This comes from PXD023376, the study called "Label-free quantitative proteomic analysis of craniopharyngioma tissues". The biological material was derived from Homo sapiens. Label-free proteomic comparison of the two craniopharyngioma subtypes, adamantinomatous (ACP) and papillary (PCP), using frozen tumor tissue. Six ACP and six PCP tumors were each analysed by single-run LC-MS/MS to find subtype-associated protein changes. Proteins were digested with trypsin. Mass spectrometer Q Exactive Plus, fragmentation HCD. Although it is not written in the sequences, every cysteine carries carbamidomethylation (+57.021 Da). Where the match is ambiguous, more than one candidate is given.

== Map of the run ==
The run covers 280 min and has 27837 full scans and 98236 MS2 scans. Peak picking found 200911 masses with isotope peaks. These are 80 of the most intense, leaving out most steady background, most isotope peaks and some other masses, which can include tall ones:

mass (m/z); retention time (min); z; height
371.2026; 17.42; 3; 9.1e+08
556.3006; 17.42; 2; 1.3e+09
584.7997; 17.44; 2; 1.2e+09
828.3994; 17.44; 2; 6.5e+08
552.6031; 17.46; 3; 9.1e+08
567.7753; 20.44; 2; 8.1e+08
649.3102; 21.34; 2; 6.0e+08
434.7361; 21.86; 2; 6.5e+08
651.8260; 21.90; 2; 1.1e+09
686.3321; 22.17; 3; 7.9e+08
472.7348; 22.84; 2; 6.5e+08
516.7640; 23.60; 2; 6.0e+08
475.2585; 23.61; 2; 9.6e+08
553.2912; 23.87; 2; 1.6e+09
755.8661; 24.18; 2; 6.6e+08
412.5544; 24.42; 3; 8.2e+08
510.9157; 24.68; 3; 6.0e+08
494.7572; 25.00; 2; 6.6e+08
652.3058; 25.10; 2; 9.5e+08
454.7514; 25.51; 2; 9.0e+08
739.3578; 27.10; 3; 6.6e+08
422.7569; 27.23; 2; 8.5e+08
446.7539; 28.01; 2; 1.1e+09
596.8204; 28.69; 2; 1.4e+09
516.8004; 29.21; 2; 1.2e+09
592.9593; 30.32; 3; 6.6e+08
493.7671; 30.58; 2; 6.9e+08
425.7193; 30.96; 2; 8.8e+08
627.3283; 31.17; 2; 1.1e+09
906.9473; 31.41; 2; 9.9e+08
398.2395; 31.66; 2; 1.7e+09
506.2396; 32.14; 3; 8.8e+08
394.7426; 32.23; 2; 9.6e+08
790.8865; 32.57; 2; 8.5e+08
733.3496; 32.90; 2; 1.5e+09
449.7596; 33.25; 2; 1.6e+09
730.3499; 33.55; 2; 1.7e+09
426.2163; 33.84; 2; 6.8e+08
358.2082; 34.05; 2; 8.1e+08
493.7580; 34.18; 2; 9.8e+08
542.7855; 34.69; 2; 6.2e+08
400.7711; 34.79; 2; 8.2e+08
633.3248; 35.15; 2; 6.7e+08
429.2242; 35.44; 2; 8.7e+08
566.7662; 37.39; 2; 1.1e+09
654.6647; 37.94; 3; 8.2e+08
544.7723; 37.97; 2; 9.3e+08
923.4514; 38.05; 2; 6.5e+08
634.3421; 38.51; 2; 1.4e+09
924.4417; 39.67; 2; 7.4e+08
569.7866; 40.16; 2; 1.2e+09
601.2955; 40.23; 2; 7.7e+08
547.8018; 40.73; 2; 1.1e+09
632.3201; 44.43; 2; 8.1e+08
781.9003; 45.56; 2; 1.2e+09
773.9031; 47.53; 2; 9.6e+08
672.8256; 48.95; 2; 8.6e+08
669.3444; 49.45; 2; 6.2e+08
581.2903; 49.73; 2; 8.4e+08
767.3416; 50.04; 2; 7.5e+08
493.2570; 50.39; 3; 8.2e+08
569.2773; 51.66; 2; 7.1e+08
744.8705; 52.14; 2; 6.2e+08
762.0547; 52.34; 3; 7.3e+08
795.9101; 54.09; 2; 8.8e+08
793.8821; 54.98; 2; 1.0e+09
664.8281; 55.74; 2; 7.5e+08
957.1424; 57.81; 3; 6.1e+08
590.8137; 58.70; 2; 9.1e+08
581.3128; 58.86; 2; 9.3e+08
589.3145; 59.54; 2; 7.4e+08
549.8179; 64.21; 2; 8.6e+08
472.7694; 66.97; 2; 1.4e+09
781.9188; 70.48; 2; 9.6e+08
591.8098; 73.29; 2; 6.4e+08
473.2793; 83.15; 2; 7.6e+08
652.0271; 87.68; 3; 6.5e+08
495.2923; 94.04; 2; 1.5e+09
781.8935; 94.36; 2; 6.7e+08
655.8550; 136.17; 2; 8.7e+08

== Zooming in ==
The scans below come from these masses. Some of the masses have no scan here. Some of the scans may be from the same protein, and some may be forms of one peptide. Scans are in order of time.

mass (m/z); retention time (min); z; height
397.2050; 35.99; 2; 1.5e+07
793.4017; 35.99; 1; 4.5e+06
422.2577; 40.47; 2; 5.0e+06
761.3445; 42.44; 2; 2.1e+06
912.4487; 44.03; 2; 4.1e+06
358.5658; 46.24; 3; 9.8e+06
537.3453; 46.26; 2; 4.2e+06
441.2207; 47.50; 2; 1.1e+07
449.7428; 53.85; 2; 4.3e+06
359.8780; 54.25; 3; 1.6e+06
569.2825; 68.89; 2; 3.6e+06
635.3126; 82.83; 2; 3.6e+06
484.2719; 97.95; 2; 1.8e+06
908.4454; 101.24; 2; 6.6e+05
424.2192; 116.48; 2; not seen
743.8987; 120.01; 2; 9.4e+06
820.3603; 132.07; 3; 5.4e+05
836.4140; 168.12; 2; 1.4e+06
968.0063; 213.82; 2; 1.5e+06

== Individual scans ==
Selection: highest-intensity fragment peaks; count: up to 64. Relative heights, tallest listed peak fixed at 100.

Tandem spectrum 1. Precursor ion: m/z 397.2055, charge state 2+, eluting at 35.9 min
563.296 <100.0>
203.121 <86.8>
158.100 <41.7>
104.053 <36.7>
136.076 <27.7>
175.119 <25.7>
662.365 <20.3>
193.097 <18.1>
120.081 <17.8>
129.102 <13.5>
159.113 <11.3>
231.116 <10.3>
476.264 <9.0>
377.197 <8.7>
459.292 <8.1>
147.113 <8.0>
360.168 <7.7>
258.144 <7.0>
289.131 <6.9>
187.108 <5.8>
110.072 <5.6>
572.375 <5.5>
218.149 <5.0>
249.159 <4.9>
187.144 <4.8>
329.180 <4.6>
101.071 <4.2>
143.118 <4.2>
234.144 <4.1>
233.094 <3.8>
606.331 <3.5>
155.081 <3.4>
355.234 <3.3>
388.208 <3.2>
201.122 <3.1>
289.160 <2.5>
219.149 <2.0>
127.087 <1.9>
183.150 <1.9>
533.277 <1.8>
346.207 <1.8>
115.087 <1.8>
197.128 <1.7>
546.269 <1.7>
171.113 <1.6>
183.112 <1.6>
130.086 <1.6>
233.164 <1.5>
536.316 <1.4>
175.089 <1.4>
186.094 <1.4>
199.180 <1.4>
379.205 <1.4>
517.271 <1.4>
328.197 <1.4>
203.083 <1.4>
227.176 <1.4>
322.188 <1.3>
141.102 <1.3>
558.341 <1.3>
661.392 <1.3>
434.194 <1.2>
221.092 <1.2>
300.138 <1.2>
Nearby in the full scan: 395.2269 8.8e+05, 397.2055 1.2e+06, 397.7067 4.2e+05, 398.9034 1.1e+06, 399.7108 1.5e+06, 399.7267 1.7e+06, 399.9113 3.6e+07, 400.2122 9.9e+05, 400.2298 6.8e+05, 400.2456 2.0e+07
Assignments: 175.119 y1; 377.197 y3; 476.264 y4; 563.296 y5; 662.365 y6; 231.116 b2; 289.131 y2-NH3; 360.168 y3-NH3; 546.269 y5-NH3; 300.138 b3-H2O; 203.121 a2; 143.118 int VA-CO; 159.113 int VS-CO; 171.113 int VA; 175.089 int AM-CO; 187.108 int VS; 203.083 int AM; 258.144 int SVA; 104.053 immonium M
Ranking:
#1 MVSVAMR: 99%
Protein: N-formyl peptide receptor 3 (FPR3, P25089)

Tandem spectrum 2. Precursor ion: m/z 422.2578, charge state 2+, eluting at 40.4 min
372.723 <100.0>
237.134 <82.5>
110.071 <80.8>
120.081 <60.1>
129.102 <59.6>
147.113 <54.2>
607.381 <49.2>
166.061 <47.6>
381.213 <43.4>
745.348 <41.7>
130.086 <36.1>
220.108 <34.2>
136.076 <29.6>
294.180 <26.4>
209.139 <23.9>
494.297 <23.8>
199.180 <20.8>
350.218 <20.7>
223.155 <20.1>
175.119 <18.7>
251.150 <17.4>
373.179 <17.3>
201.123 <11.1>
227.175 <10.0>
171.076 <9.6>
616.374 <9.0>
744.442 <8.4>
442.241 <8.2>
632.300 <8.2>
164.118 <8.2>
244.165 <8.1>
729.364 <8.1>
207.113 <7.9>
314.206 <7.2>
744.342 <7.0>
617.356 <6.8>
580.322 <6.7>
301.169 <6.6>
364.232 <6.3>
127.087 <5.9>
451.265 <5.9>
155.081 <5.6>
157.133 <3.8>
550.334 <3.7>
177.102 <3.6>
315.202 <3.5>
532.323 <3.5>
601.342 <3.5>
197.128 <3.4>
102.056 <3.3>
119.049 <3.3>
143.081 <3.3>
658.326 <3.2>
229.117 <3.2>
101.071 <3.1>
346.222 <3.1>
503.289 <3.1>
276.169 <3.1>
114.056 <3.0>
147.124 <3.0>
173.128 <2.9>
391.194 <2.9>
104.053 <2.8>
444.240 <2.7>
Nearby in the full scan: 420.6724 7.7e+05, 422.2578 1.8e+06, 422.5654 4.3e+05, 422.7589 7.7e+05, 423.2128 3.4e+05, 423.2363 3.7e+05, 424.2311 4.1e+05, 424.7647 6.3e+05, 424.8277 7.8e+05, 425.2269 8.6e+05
Assignments: 147.113 y1; 294.180 y2; 381.213 y3; 494.297 y4; 607.381 y5; 744.442 y6; 372.723 y6^2; 237.134 b2; 350.218 b3; 550.334 b5; 129.102 y1-H2O; 130.086 y1-NH3; 276.169 y2-H2O; 532.323 b5-H2O; 209.139 a2; 173.128 int IS-CO; 199.180 int II-CO; 201.123 int IS; 223.155 int HI-CO; 227.175 int II; 251.150 int HI; 314.206 int IIS; 364.232 int HII; 451.265 int HIIS; 110.071 immonium H; 120.081 immonium F
Ranking:
#1 VHIISFK: 99%
Protein: Glycine amidinotransferase, mitochondrial (GATM, P50440)

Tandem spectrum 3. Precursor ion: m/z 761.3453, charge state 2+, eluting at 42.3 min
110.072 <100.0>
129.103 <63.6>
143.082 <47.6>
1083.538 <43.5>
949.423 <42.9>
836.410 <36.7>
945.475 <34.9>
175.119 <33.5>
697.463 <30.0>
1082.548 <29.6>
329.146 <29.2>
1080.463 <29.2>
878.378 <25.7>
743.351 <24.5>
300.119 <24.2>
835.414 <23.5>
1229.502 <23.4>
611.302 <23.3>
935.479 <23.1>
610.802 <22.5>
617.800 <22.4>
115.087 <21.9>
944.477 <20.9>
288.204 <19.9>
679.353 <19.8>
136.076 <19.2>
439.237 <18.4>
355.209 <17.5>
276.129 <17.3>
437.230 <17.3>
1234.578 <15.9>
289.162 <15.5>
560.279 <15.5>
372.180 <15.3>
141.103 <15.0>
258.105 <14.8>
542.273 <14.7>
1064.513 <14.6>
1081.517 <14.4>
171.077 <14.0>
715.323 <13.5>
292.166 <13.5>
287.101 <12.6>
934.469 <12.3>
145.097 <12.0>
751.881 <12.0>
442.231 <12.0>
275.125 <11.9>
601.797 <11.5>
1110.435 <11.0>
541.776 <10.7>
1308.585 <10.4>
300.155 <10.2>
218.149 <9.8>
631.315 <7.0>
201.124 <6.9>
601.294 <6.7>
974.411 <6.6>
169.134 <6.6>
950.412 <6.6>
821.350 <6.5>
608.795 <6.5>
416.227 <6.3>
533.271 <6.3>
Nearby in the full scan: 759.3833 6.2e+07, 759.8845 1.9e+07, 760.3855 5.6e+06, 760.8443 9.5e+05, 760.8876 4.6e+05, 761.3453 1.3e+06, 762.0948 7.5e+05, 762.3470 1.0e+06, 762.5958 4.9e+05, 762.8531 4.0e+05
Assignments: 218.149 y2; 355.209 y3; 715.323 y6; 878.378 y7; 949.423 y8; 1080.463 y9; 1308.585 y11; 143.082 b2; 329.146 b4; 442.231 b5; 129.103 y1-H2O; 201.124 y2-NH3; 115.087 a2; 300.155 int ADL; 110.072 immonium H; 136.076 immonium Y
Ranking:
#1 AAADLMAYCEAHAK: 99%
Protein: Guanine nucleotide-binding protein G(I)/G(S)/G(O) subunit gamma-2 (GNG2, P59768)

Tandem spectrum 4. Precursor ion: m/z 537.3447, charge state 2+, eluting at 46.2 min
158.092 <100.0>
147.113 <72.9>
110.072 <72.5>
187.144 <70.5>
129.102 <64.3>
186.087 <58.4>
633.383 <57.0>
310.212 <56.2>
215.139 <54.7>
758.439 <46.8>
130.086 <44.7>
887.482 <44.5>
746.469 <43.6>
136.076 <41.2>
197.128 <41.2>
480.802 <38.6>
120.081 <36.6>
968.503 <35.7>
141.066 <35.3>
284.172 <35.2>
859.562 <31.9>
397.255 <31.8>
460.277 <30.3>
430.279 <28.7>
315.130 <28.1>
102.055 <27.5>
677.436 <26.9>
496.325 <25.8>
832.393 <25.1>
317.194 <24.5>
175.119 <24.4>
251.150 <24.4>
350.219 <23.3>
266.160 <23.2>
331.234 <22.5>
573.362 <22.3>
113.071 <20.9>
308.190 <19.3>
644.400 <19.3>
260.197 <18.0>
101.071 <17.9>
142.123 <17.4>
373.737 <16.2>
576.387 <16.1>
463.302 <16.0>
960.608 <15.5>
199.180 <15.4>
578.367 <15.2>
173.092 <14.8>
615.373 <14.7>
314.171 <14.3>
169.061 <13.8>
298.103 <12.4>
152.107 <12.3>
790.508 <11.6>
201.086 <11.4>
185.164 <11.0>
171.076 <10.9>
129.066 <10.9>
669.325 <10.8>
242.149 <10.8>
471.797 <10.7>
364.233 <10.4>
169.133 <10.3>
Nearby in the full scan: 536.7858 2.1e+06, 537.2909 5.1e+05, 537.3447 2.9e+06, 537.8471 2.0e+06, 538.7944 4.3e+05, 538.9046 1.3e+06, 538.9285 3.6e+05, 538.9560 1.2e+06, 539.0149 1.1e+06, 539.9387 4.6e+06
Assignments: 147.113 y1; 284.172 y2; 397.255 y3; 496.325 y4; 633.383 y5; 317.194 y5^2; 746.469 y6; 373.737 y6^2; 859.562 y7; 430.279 y7^2; 960.608 y8; 480.802 y8^2; 215.139 b2; 578.367 b5; 677.436 b6; 129.102 y1-H2O; 130.086 y1-NH3; 266.160 y2-H2O; 471.797 y8-H2O^2; 197.128 b2-H2O; 310.212 b3-H2O; 187.144 a2; 251.150 int LH; 350.219 int LHV; 364.233 int LLH; 463.302 int LLHV; 110.072 immonium H
Ranking:
#1 LTLLHVLHK: 99%
Protein: Thromboxane-A synthase (TBXAS1, P24557)
Probably mixed in: NAENAIEALK (2+), giving 186.087 b2; 260.197 y2; 315.130 b3; 331.234 y3; 460.277 y4; 573.362 y5; 644.400 y6; 758.439 y7; 887.482 y8

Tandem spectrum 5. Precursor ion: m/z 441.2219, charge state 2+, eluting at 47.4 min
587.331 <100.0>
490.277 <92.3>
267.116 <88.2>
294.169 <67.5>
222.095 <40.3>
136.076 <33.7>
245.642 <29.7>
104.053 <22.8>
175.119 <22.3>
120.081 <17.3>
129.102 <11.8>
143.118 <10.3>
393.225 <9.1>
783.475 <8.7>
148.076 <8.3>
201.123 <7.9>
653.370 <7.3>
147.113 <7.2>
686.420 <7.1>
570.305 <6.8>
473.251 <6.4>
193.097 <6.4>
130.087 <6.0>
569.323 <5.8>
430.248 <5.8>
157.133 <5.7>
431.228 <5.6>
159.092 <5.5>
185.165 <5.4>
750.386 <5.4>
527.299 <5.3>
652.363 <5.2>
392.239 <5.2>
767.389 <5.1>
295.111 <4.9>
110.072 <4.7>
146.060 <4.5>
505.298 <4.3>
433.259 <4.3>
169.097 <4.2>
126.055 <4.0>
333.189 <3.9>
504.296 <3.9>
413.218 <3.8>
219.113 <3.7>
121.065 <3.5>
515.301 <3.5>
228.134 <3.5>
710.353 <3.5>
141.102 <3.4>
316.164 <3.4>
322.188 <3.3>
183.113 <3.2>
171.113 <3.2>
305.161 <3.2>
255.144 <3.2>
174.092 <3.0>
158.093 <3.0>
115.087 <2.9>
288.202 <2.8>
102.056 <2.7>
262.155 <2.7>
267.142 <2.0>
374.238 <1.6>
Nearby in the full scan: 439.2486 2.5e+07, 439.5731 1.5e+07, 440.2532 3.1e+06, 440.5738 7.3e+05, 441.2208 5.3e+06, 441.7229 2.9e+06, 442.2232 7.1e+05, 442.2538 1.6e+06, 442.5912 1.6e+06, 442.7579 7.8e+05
Assignments: 175.119 y1; 322.188 y2; 393.225 y3; 490.277 y4; 245.642 y4^2; 587.331 y5; 294.169 y5^2; 295.111 b2; 158.093 y1-NH3; 305.161 y2-NH3; 473.251 y4-NH3; 570.305 y5-NH3; 267.116 a2; 141.102 int PA-CO; 169.097 int PA; 219.113 int AF; 316.164 int PAF; 413.218 int PPAF; 104.053 immonium M; 120.081 immonium F; 136.076 immonium Y
Ranking:
#1 MYPPAFR: 99%
Protein: Thromboxane-A synthase (TBXAS1, P24557)

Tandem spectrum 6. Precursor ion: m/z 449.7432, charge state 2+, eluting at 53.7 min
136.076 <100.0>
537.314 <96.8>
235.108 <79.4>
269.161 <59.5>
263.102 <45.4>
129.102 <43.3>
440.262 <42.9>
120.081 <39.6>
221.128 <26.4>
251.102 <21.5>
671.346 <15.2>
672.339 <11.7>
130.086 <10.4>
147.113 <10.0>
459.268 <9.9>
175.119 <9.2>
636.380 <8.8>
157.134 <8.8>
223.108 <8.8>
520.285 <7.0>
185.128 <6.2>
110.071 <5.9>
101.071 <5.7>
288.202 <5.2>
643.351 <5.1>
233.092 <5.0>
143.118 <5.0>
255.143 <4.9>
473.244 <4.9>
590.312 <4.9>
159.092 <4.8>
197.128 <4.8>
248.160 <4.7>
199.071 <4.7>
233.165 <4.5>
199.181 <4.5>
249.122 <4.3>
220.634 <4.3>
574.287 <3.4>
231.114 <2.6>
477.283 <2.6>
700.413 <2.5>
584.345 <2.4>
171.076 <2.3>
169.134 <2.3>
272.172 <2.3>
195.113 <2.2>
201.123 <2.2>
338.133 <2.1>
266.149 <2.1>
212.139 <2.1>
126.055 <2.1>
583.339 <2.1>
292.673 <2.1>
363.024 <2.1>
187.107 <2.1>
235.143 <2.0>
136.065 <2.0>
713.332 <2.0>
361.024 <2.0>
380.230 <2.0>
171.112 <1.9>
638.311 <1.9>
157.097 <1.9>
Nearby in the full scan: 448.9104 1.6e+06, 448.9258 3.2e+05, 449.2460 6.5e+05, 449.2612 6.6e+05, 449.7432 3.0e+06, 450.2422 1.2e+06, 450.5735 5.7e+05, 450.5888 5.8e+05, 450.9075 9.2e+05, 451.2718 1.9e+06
Assignments: 175.119 y1; 272.172 y2; 440.262 y4; 220.634 y4^2; 537.314 y5; 269.161 y5^2; 636.380 y6; 263.102 b2; 255.143 y2-NH3; 520.285 y5-NH3; 235.108 a2; 169.134 int VP-CO; 195.113 int PP; 197.128 int VP; 266.149 int PPA; 120.081 immonium F
Ranking:
#1 DFVPPAPR: 95%
Protein: Reticulon-4 (RTN4, Q9NQC3)

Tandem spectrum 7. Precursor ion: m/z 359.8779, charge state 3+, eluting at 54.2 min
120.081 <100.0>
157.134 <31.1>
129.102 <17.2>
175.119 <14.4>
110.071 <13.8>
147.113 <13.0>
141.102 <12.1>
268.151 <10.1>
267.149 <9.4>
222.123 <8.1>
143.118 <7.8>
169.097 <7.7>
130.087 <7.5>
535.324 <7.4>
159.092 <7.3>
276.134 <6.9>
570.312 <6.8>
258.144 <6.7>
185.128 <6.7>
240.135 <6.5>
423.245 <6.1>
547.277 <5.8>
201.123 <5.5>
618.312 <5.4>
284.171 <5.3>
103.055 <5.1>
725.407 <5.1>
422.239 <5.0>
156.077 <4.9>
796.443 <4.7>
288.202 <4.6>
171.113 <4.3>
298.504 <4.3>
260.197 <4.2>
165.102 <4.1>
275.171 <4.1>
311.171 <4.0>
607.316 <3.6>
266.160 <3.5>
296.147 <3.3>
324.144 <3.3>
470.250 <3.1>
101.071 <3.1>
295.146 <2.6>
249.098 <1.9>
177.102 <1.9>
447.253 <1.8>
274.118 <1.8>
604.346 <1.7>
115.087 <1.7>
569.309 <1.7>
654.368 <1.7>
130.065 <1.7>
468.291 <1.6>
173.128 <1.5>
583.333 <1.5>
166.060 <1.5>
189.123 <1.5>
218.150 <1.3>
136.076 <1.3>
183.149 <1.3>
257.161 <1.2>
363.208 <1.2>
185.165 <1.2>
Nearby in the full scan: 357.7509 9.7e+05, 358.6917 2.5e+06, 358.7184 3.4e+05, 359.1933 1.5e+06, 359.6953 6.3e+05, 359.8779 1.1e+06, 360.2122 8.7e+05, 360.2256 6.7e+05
Assignments: 147.113 y1; 284.171 y2; 470.250 y3; 583.333 y4; 654.368 y5; 725.407 y6; 363.208 y6^2; 796.443 y7; 447.253 y8^2; 298.504 y8^3; 185.128 b2; 129.102 y1-H2O; 130.087 y1-NH3; 266.160 y2-H2O; 157.134 a2; 240.135 int PAA; 311.171 int PAAA; 110.071 immonium H; 159.092 immonium W
Ranking:
#1 ALPAAALWHK: 99%
Protein: Antigen peptide transporter 1 (TAP1, Q03518)

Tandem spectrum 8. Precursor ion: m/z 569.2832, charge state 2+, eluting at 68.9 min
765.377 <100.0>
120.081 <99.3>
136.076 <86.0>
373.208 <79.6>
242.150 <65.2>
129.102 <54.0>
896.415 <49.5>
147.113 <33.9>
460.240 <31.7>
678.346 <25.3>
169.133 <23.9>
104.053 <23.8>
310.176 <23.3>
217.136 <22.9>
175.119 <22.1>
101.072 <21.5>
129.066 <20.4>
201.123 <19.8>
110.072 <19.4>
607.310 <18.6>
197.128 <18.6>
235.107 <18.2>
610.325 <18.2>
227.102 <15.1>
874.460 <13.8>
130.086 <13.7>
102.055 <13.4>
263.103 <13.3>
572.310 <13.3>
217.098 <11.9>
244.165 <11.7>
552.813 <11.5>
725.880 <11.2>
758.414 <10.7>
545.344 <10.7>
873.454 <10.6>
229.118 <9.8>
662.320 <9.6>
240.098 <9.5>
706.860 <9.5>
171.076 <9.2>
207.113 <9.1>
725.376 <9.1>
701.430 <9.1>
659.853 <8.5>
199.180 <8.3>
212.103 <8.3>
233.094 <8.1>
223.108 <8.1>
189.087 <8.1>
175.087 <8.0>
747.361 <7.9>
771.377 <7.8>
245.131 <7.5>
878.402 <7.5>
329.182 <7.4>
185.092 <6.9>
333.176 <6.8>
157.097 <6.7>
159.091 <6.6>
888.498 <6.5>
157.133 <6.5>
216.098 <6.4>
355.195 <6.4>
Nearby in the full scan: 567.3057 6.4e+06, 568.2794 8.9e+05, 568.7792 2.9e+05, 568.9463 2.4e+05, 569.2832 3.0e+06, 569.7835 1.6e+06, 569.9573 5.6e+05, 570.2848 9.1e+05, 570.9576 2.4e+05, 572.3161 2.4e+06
Assignments: 147.113 y1; 373.208 y3; 460.240 y4; 607.310 y5; 678.346 y6; 765.377 y7; 896.415 y8; 129.066 b2; 242.150 b3; 129.102 y1-H2O; 130.086 y1-NH3; 355.195 y3-H2O; 878.402 y8-H2O; 101.072 a2; 157.097 int SP-CO; 185.092 int SP; 207.113 int FS-CO; 217.098 int FS-H2O; 217.136 int LM-CO; 227.102 int PE; 235.107 int FS; 245.131 int LM; 102.055 immonium E; 104.053 immonium M; 120.081 immonium F
Ranking:
#1 GALMSAFSPEK: 99%
Protein: Thromboxane-A synthase (TBXAS1, P24557)

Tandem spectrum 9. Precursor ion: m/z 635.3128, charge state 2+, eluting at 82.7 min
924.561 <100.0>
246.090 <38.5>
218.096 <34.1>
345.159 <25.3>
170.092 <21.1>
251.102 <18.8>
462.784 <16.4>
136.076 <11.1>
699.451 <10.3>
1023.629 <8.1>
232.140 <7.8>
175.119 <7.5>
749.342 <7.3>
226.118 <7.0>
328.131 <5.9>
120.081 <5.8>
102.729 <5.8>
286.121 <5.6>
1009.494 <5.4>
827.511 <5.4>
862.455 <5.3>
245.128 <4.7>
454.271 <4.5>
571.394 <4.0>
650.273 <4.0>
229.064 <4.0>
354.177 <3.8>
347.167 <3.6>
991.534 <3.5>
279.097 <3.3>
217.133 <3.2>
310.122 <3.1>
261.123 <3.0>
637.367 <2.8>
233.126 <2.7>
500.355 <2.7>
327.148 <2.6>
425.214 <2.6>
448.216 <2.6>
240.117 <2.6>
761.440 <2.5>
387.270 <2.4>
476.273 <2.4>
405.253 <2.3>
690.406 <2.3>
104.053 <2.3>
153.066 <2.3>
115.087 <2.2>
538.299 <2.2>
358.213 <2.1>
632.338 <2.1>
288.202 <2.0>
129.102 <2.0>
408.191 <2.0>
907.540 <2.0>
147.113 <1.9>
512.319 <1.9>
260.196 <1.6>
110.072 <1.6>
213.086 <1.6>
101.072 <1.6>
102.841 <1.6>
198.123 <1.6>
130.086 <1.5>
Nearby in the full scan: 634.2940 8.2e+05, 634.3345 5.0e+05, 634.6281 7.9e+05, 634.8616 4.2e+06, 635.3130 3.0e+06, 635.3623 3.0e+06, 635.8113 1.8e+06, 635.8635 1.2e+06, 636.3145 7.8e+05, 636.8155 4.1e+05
Assignments: 175.119 y1; 232.140 y2; 347.167 y3; 650.273 y6; 749.342 y7; 1009.494 y9; 261.123 b2; 408.191 b3; 233.126 a2; 120.081 immonium F; 136.076 immonium Y
Ranking:
#1 YPFIVTSDDGR: 90%
Protein: 5'-nucleotidase (NT5E, P21589)
Probably mixed in: NMVPQQALVIR (2+), giving 246.090 b2; 288.202 y2; 345.159 b3; 387.270 y3; 500.355 y4; 571.394 y5; 699.451 y6; 827.511 y7; 924.561 y8; 1023.629 y9

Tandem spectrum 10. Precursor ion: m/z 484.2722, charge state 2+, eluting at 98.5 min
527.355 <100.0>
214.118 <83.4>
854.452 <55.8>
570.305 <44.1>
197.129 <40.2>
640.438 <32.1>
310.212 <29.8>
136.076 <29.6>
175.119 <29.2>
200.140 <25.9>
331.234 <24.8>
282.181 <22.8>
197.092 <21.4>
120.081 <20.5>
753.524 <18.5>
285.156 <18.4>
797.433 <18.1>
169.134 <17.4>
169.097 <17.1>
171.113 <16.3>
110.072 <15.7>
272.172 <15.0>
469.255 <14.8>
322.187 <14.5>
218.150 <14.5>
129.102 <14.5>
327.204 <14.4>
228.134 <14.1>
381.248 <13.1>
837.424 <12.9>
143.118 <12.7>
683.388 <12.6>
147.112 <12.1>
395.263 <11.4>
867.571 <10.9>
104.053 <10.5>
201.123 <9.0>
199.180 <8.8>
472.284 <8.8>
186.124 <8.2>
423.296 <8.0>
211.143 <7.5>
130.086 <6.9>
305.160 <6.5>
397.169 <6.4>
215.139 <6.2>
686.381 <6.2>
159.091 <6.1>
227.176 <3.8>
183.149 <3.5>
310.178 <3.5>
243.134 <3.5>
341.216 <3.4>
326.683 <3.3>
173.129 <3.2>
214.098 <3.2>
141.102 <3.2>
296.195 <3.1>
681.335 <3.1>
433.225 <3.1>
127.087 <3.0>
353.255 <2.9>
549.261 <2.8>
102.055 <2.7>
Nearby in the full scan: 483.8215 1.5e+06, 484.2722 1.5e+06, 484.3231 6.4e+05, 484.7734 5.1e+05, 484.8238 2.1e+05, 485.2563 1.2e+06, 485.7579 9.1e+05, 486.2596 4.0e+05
Assignments: 175.119 y1; 322.187 y2; 469.255 y3; 570.305 y4; 683.388 y5; 797.433 y6; 854.452 y7; 171.113 b2; 285.156 b3; 305.160 y2-NH3; 837.424 y7-NH3; 143.118 a2; 120.081 immonium F
Ranking:
#1 IGNLTFFR: 99%
Protein: Thromboxane-A synthase (TBXAS1, P24557)

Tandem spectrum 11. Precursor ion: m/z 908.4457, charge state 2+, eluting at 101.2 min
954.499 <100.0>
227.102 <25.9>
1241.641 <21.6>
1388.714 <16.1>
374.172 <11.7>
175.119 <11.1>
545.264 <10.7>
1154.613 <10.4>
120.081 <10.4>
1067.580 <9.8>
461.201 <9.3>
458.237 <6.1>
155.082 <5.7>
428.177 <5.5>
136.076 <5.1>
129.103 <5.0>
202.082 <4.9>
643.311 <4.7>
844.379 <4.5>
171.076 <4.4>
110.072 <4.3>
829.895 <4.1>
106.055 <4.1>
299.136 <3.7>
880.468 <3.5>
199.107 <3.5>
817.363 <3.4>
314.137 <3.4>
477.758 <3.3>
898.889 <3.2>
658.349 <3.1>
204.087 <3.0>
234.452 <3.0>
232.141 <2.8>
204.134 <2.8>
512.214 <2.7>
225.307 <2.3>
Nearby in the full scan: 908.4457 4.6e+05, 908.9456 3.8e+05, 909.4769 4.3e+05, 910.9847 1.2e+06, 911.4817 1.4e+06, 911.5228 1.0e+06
Assignments: 175.119 y1; 232.141 y2; 458.237 y4; 545.264 y5; 658.349 y6; 954.499 y9; 477.758 y9^2; 1067.580 y10; 1154.613 y11; 1241.641 y12; 1388.714 y13; 202.082 b2; 299.136 b3; 428.177 b4; 844.379 b8-H2O; 199.107 int PE-CO; 227.102 int PE; 314.137 int SPE; 374.172 int PEF; 461.201 int PEFS; 120.081 immonium F
Ranking:
#1 SNPEFSSIPAQISPEGR: 99%
Protein: Talin-1 (TLN1, Q9Y490)

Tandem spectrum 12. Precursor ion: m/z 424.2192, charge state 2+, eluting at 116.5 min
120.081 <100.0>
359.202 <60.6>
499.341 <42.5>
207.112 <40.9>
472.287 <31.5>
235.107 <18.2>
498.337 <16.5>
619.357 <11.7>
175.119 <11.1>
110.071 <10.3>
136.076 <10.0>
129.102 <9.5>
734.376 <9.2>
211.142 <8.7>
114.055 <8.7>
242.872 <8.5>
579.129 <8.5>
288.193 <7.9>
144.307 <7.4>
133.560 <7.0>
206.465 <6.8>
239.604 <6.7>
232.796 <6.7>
Assignments: 175.119 y1; 359.202 y3; 472.287 y4; 619.357 y5; 734.376 y6; 114.055 b1; 120.081 immonium F
Ranking:
#1 (ac)-ADFLPSR: 99%
Protein: Guanine nucleotide-binding protein subunit alpha-13 (GNA13, Q14344)

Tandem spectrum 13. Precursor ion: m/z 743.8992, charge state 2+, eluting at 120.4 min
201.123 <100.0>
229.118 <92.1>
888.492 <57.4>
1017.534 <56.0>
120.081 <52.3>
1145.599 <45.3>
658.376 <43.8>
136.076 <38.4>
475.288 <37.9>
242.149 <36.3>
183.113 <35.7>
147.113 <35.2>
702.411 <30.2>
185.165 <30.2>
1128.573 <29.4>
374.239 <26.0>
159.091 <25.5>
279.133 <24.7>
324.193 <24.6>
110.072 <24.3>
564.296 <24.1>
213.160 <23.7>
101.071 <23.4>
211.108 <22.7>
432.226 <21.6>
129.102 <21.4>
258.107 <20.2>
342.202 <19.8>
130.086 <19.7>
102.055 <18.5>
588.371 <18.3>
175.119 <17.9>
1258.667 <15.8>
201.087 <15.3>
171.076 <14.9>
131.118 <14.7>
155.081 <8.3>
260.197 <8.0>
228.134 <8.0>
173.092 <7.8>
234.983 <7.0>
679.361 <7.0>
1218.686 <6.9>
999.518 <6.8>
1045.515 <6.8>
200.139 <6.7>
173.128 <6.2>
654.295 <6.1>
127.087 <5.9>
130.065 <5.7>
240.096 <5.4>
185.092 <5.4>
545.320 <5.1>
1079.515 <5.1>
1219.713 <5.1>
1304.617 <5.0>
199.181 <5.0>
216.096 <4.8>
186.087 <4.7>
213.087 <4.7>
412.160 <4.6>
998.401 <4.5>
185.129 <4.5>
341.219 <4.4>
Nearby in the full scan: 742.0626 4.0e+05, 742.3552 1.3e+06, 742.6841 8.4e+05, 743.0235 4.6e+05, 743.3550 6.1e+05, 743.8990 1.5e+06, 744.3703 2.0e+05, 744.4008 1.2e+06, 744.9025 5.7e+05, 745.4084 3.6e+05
Assignments: 147.113 y1; 260.197 y2; 374.239 y3; 475.288 y4; 588.371 y5; 702.411 y6; 888.492 y7; 1017.534 y8; 1145.599 y9; 1258.667 y10; 229.118 b2; 342.202 b3; 129.102 y1-H2O; 130.086 y1-NH3; 999.518 y8-H2O; 1128.573 y9-NH3; 564.296 y9-H2O^2; 211.108 b2-H2O; 324.193 b3-H2O; 102.055 a1; 201.123 a2; 185.165 int VI-CO; 200.139 int NL-CO; 213.160 int VI; 216.096 int TN; 228.134 int NL; 240.096 int QE-H2O; 242.149 int IQ; 258.107 int QE; 341.219 int VIQ; 101.071 immonium Q; 159.091 immonium W
Ranking:
#1 EVIQEWNLTNIK: 99%
Protein: Talin-1 (TLN1, Q9Y490)

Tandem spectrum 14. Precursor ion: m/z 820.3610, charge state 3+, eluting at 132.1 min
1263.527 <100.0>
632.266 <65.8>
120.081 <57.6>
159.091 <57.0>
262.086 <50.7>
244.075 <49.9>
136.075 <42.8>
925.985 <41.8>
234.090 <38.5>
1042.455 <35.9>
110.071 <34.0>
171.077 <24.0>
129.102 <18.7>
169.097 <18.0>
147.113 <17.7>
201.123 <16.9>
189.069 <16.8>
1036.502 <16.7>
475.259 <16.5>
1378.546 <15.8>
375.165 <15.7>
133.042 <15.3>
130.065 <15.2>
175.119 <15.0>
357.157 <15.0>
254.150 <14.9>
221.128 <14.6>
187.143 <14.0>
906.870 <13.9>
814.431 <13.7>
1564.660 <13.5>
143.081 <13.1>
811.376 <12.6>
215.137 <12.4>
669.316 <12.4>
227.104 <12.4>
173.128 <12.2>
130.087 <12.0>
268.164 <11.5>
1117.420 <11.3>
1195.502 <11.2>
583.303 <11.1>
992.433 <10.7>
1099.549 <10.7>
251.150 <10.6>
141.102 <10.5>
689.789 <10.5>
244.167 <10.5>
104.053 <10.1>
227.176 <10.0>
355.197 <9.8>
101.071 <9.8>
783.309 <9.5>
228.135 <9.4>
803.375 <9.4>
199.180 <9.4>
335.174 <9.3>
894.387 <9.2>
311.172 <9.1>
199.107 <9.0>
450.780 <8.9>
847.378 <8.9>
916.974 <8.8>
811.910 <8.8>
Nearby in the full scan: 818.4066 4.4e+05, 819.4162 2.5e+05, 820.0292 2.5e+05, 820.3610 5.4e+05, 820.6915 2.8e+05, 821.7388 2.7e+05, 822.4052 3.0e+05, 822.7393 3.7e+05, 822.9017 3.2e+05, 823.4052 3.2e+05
Assignments: 147.113 y1; 475.259 y4; 1263.527 y11; 632.266 y11^2; 1378.546 y12; 689.789 y12^2; 1564.660 y13; 906.870 y15^2; 1042.455 y18^2; 262.086 b2; 375.165 b3; 129.102 y1-H2O; 130.087 y1-NH3; 244.075 b2-H2O; 357.157 b3-H2O; 133.042 a1; 234.090 a2; 187.143 int TI-CO; 215.137 int TI; 120.081 immonium F; 159.091 immonium W
Ranking:
#1 CTITGLTFWDPSCEAEDRGDK at M+1: 90%
Protein: Endoglin (ENG, P17813)

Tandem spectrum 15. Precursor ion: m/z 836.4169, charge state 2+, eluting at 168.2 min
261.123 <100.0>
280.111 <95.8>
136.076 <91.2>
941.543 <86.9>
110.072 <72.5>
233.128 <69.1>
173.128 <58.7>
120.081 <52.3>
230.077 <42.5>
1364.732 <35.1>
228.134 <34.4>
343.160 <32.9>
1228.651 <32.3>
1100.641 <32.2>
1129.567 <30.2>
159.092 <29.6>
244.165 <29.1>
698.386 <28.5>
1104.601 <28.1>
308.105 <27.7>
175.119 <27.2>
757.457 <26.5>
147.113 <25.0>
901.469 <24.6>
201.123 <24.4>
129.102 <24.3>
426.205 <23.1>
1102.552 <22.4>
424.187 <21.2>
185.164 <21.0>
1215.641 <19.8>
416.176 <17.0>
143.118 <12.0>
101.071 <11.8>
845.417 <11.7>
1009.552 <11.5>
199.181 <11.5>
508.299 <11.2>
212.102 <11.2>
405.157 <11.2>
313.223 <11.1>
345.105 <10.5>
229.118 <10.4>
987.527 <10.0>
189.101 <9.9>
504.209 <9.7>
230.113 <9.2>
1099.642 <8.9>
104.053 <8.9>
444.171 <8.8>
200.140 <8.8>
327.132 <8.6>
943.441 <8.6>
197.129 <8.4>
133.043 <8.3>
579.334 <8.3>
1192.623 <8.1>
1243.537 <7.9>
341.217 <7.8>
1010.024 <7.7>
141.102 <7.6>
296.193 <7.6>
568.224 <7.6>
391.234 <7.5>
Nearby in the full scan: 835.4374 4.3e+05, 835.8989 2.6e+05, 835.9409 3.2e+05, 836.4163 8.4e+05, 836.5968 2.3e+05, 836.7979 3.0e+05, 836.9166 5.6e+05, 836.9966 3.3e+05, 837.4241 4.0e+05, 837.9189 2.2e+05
Assignments: 147.113 y1; 244.165 y2; 391.234 y3; 757.457 y7; 941.543 y9; 1104.601 y10; 1364.732 y12; 308.105 b2; 405.157 b3; 568.224 b4; 129.102 y1-H2O; 133.043 a1; 280.111 a2; 424.187 int PYY; 120.081 immonium F; 136.076 immonium Y
Ranking:
#1 CFPYYPSPGVLFPK: 99%
Protein: Heterochromatin protein 1-binding protein 3 (HP1BP3, Q5SSJ5)

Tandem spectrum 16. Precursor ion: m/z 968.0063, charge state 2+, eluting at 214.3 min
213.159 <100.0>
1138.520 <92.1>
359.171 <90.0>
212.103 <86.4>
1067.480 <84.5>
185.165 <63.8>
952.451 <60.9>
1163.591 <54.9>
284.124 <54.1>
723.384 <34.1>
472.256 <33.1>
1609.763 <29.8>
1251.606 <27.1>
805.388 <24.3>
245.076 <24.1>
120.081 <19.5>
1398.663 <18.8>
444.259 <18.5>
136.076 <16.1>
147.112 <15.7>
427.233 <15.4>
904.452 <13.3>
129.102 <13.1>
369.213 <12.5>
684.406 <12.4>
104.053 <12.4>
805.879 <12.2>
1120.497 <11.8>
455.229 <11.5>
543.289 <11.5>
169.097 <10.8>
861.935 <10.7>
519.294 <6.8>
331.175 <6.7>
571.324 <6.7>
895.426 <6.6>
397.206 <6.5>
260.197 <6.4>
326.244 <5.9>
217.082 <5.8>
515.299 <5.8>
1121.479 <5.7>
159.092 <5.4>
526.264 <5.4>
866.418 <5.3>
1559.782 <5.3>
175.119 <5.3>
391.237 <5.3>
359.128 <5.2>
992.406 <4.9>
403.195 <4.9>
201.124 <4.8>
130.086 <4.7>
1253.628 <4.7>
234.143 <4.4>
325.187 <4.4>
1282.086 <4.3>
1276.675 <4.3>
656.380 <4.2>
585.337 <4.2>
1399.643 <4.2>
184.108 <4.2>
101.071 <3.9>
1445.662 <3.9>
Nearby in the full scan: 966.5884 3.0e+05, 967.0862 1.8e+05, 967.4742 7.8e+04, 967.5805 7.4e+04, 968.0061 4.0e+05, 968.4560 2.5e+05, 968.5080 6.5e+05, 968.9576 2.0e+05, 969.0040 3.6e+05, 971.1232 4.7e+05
Assignments: 147.112 y1; 260.197 y2; 391.237 y3; 519.294 y4; 723.384 y6; 895.426 y8; 952.451 y9; 1067.480 y10; 1138.520 y11; 1251.606 y12; 1398.663 y13; 1609.763 y15; 805.388 y15^2; 861.935 y16^2; 213.159 b2; 326.244 b3; 684.406 b6; 129.102 y1-H2O; 130.086 y1-NH3; 1120.497 y11-H2O; 185.165 a2; 184.108 int PN-CO; 212.103 int PN; 325.187 int LPN; 359.171 int PNF; 472.256 int LPNF; 543.289 int PNFLA; 101.071 immonium Q; 104.053 immonium M; 120.081 immonium F
Ranking:
#1 VILPNFLAN(deam)GGDGFQMIK: 99%
Protein: 5'-nucleotidase (NT5E, P21589)

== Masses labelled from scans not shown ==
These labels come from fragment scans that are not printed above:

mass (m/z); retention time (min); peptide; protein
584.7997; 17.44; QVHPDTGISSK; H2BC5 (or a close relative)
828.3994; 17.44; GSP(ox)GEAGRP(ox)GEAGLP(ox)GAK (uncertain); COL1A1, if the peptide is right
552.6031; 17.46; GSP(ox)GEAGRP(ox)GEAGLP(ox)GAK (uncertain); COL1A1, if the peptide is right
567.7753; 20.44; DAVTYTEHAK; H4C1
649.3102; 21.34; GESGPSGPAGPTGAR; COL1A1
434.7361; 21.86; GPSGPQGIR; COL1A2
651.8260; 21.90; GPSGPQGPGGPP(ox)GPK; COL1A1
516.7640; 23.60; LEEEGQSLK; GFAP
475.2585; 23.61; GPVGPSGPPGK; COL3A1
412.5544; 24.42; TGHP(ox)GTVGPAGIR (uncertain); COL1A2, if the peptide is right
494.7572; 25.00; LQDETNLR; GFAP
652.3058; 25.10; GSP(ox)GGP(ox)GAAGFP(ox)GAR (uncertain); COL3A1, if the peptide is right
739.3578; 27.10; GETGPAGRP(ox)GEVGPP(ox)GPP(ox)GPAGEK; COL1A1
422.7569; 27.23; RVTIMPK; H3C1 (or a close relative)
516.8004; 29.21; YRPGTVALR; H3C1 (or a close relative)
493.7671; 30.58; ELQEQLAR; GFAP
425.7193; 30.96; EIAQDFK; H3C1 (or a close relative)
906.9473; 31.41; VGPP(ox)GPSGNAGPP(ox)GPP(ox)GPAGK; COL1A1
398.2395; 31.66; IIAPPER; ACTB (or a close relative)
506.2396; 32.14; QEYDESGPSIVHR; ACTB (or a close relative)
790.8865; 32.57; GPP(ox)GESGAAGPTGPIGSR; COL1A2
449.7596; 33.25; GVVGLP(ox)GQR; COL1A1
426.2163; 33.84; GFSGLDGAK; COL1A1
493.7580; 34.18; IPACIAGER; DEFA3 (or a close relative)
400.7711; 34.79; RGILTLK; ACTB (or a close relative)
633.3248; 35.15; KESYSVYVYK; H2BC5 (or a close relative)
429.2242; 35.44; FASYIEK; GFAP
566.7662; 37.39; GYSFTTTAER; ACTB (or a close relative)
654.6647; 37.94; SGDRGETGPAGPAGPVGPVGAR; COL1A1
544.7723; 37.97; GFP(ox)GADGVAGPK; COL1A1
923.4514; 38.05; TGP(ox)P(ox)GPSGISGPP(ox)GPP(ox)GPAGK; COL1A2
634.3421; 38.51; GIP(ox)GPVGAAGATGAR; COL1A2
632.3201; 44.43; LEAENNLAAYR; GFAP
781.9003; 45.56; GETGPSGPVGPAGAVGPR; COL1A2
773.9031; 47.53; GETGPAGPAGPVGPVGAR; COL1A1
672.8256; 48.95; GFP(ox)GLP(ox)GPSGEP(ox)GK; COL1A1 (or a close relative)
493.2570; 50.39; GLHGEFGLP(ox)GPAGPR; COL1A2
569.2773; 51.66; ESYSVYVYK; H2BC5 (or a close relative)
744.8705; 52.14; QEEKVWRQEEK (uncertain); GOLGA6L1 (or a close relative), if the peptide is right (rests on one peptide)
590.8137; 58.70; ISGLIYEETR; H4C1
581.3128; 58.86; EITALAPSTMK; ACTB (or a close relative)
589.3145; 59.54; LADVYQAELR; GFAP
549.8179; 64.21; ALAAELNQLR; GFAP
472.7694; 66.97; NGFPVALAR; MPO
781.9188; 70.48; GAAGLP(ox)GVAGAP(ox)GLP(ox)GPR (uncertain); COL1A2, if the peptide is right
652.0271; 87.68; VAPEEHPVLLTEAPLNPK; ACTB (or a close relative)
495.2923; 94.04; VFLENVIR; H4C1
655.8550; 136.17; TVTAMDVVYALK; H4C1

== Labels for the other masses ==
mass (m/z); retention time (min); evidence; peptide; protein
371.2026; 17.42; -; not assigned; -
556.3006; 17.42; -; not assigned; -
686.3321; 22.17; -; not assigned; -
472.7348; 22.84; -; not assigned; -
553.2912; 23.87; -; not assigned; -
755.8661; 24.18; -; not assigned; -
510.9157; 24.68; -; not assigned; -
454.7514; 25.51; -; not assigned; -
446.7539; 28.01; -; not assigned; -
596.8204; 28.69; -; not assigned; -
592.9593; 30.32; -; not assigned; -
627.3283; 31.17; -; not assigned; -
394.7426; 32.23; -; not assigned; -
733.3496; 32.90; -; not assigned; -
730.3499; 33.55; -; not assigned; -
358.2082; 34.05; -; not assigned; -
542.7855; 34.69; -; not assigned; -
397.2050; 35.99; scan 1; MVSVAMR; FPR3
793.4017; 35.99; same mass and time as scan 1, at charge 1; MVSVAMR; FPR3
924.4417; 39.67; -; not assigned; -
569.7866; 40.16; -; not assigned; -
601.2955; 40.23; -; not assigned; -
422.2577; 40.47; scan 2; VHIISFK; GATM
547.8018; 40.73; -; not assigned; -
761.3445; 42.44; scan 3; AAADLMAYCEAHAK; GNG2
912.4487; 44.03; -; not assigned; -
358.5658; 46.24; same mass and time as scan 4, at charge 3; LTLLHVLHK; TBXAS1
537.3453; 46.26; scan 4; LTLLHVLHK; TBXAS1
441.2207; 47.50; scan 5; MYPPAFR; TBXAS1
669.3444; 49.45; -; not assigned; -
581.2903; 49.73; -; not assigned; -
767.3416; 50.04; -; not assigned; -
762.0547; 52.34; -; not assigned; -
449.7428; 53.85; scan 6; DFVPPAPR; RTN4
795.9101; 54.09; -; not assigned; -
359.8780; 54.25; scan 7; ALPAAALWHK; TAP1
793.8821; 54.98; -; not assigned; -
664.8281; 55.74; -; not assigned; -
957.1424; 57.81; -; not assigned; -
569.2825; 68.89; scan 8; GALMSAFSPEK; TBXAS1
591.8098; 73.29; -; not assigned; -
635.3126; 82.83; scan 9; YPFIVTSDDGR; NT5E
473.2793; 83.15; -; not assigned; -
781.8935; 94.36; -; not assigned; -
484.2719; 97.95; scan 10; IGNLTFFR; TBXAS1
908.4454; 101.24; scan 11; SNPEFSSIPAQISPEGR; TLN1
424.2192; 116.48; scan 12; (ac)-ADFLPSR; GNA13
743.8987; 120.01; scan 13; EVIQEWNLTNIK; TLN1
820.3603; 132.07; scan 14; CTITGLTFWDPSCEAEDRGDK at M+1; ENG
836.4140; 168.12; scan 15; CFPYYPSPGVLFPK; HP1BP3
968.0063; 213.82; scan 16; VILPNFLAN(deam)GGDGFQMIK; NT5E

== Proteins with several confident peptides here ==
- Scans 4, 5, 8 and 10: 4 peptides of Thromboxane-A synthase (TBXAS1, P24557). These scans cover residues 53-60, 137-147, 403-409 and 491-499 of its 533 residues.
- Scans 9 and 16: 2 peptides of 5'-nucleotidase (NT5E, P21589). These scans cover residues 263-273 and 495-512 of its 574 residues.
- Scans 11 and 13: 2 peptides of Talin-1 (TLN1, Q9Y490). These scans cover residues 346-357 and 1577-1593 of its 2541 residues.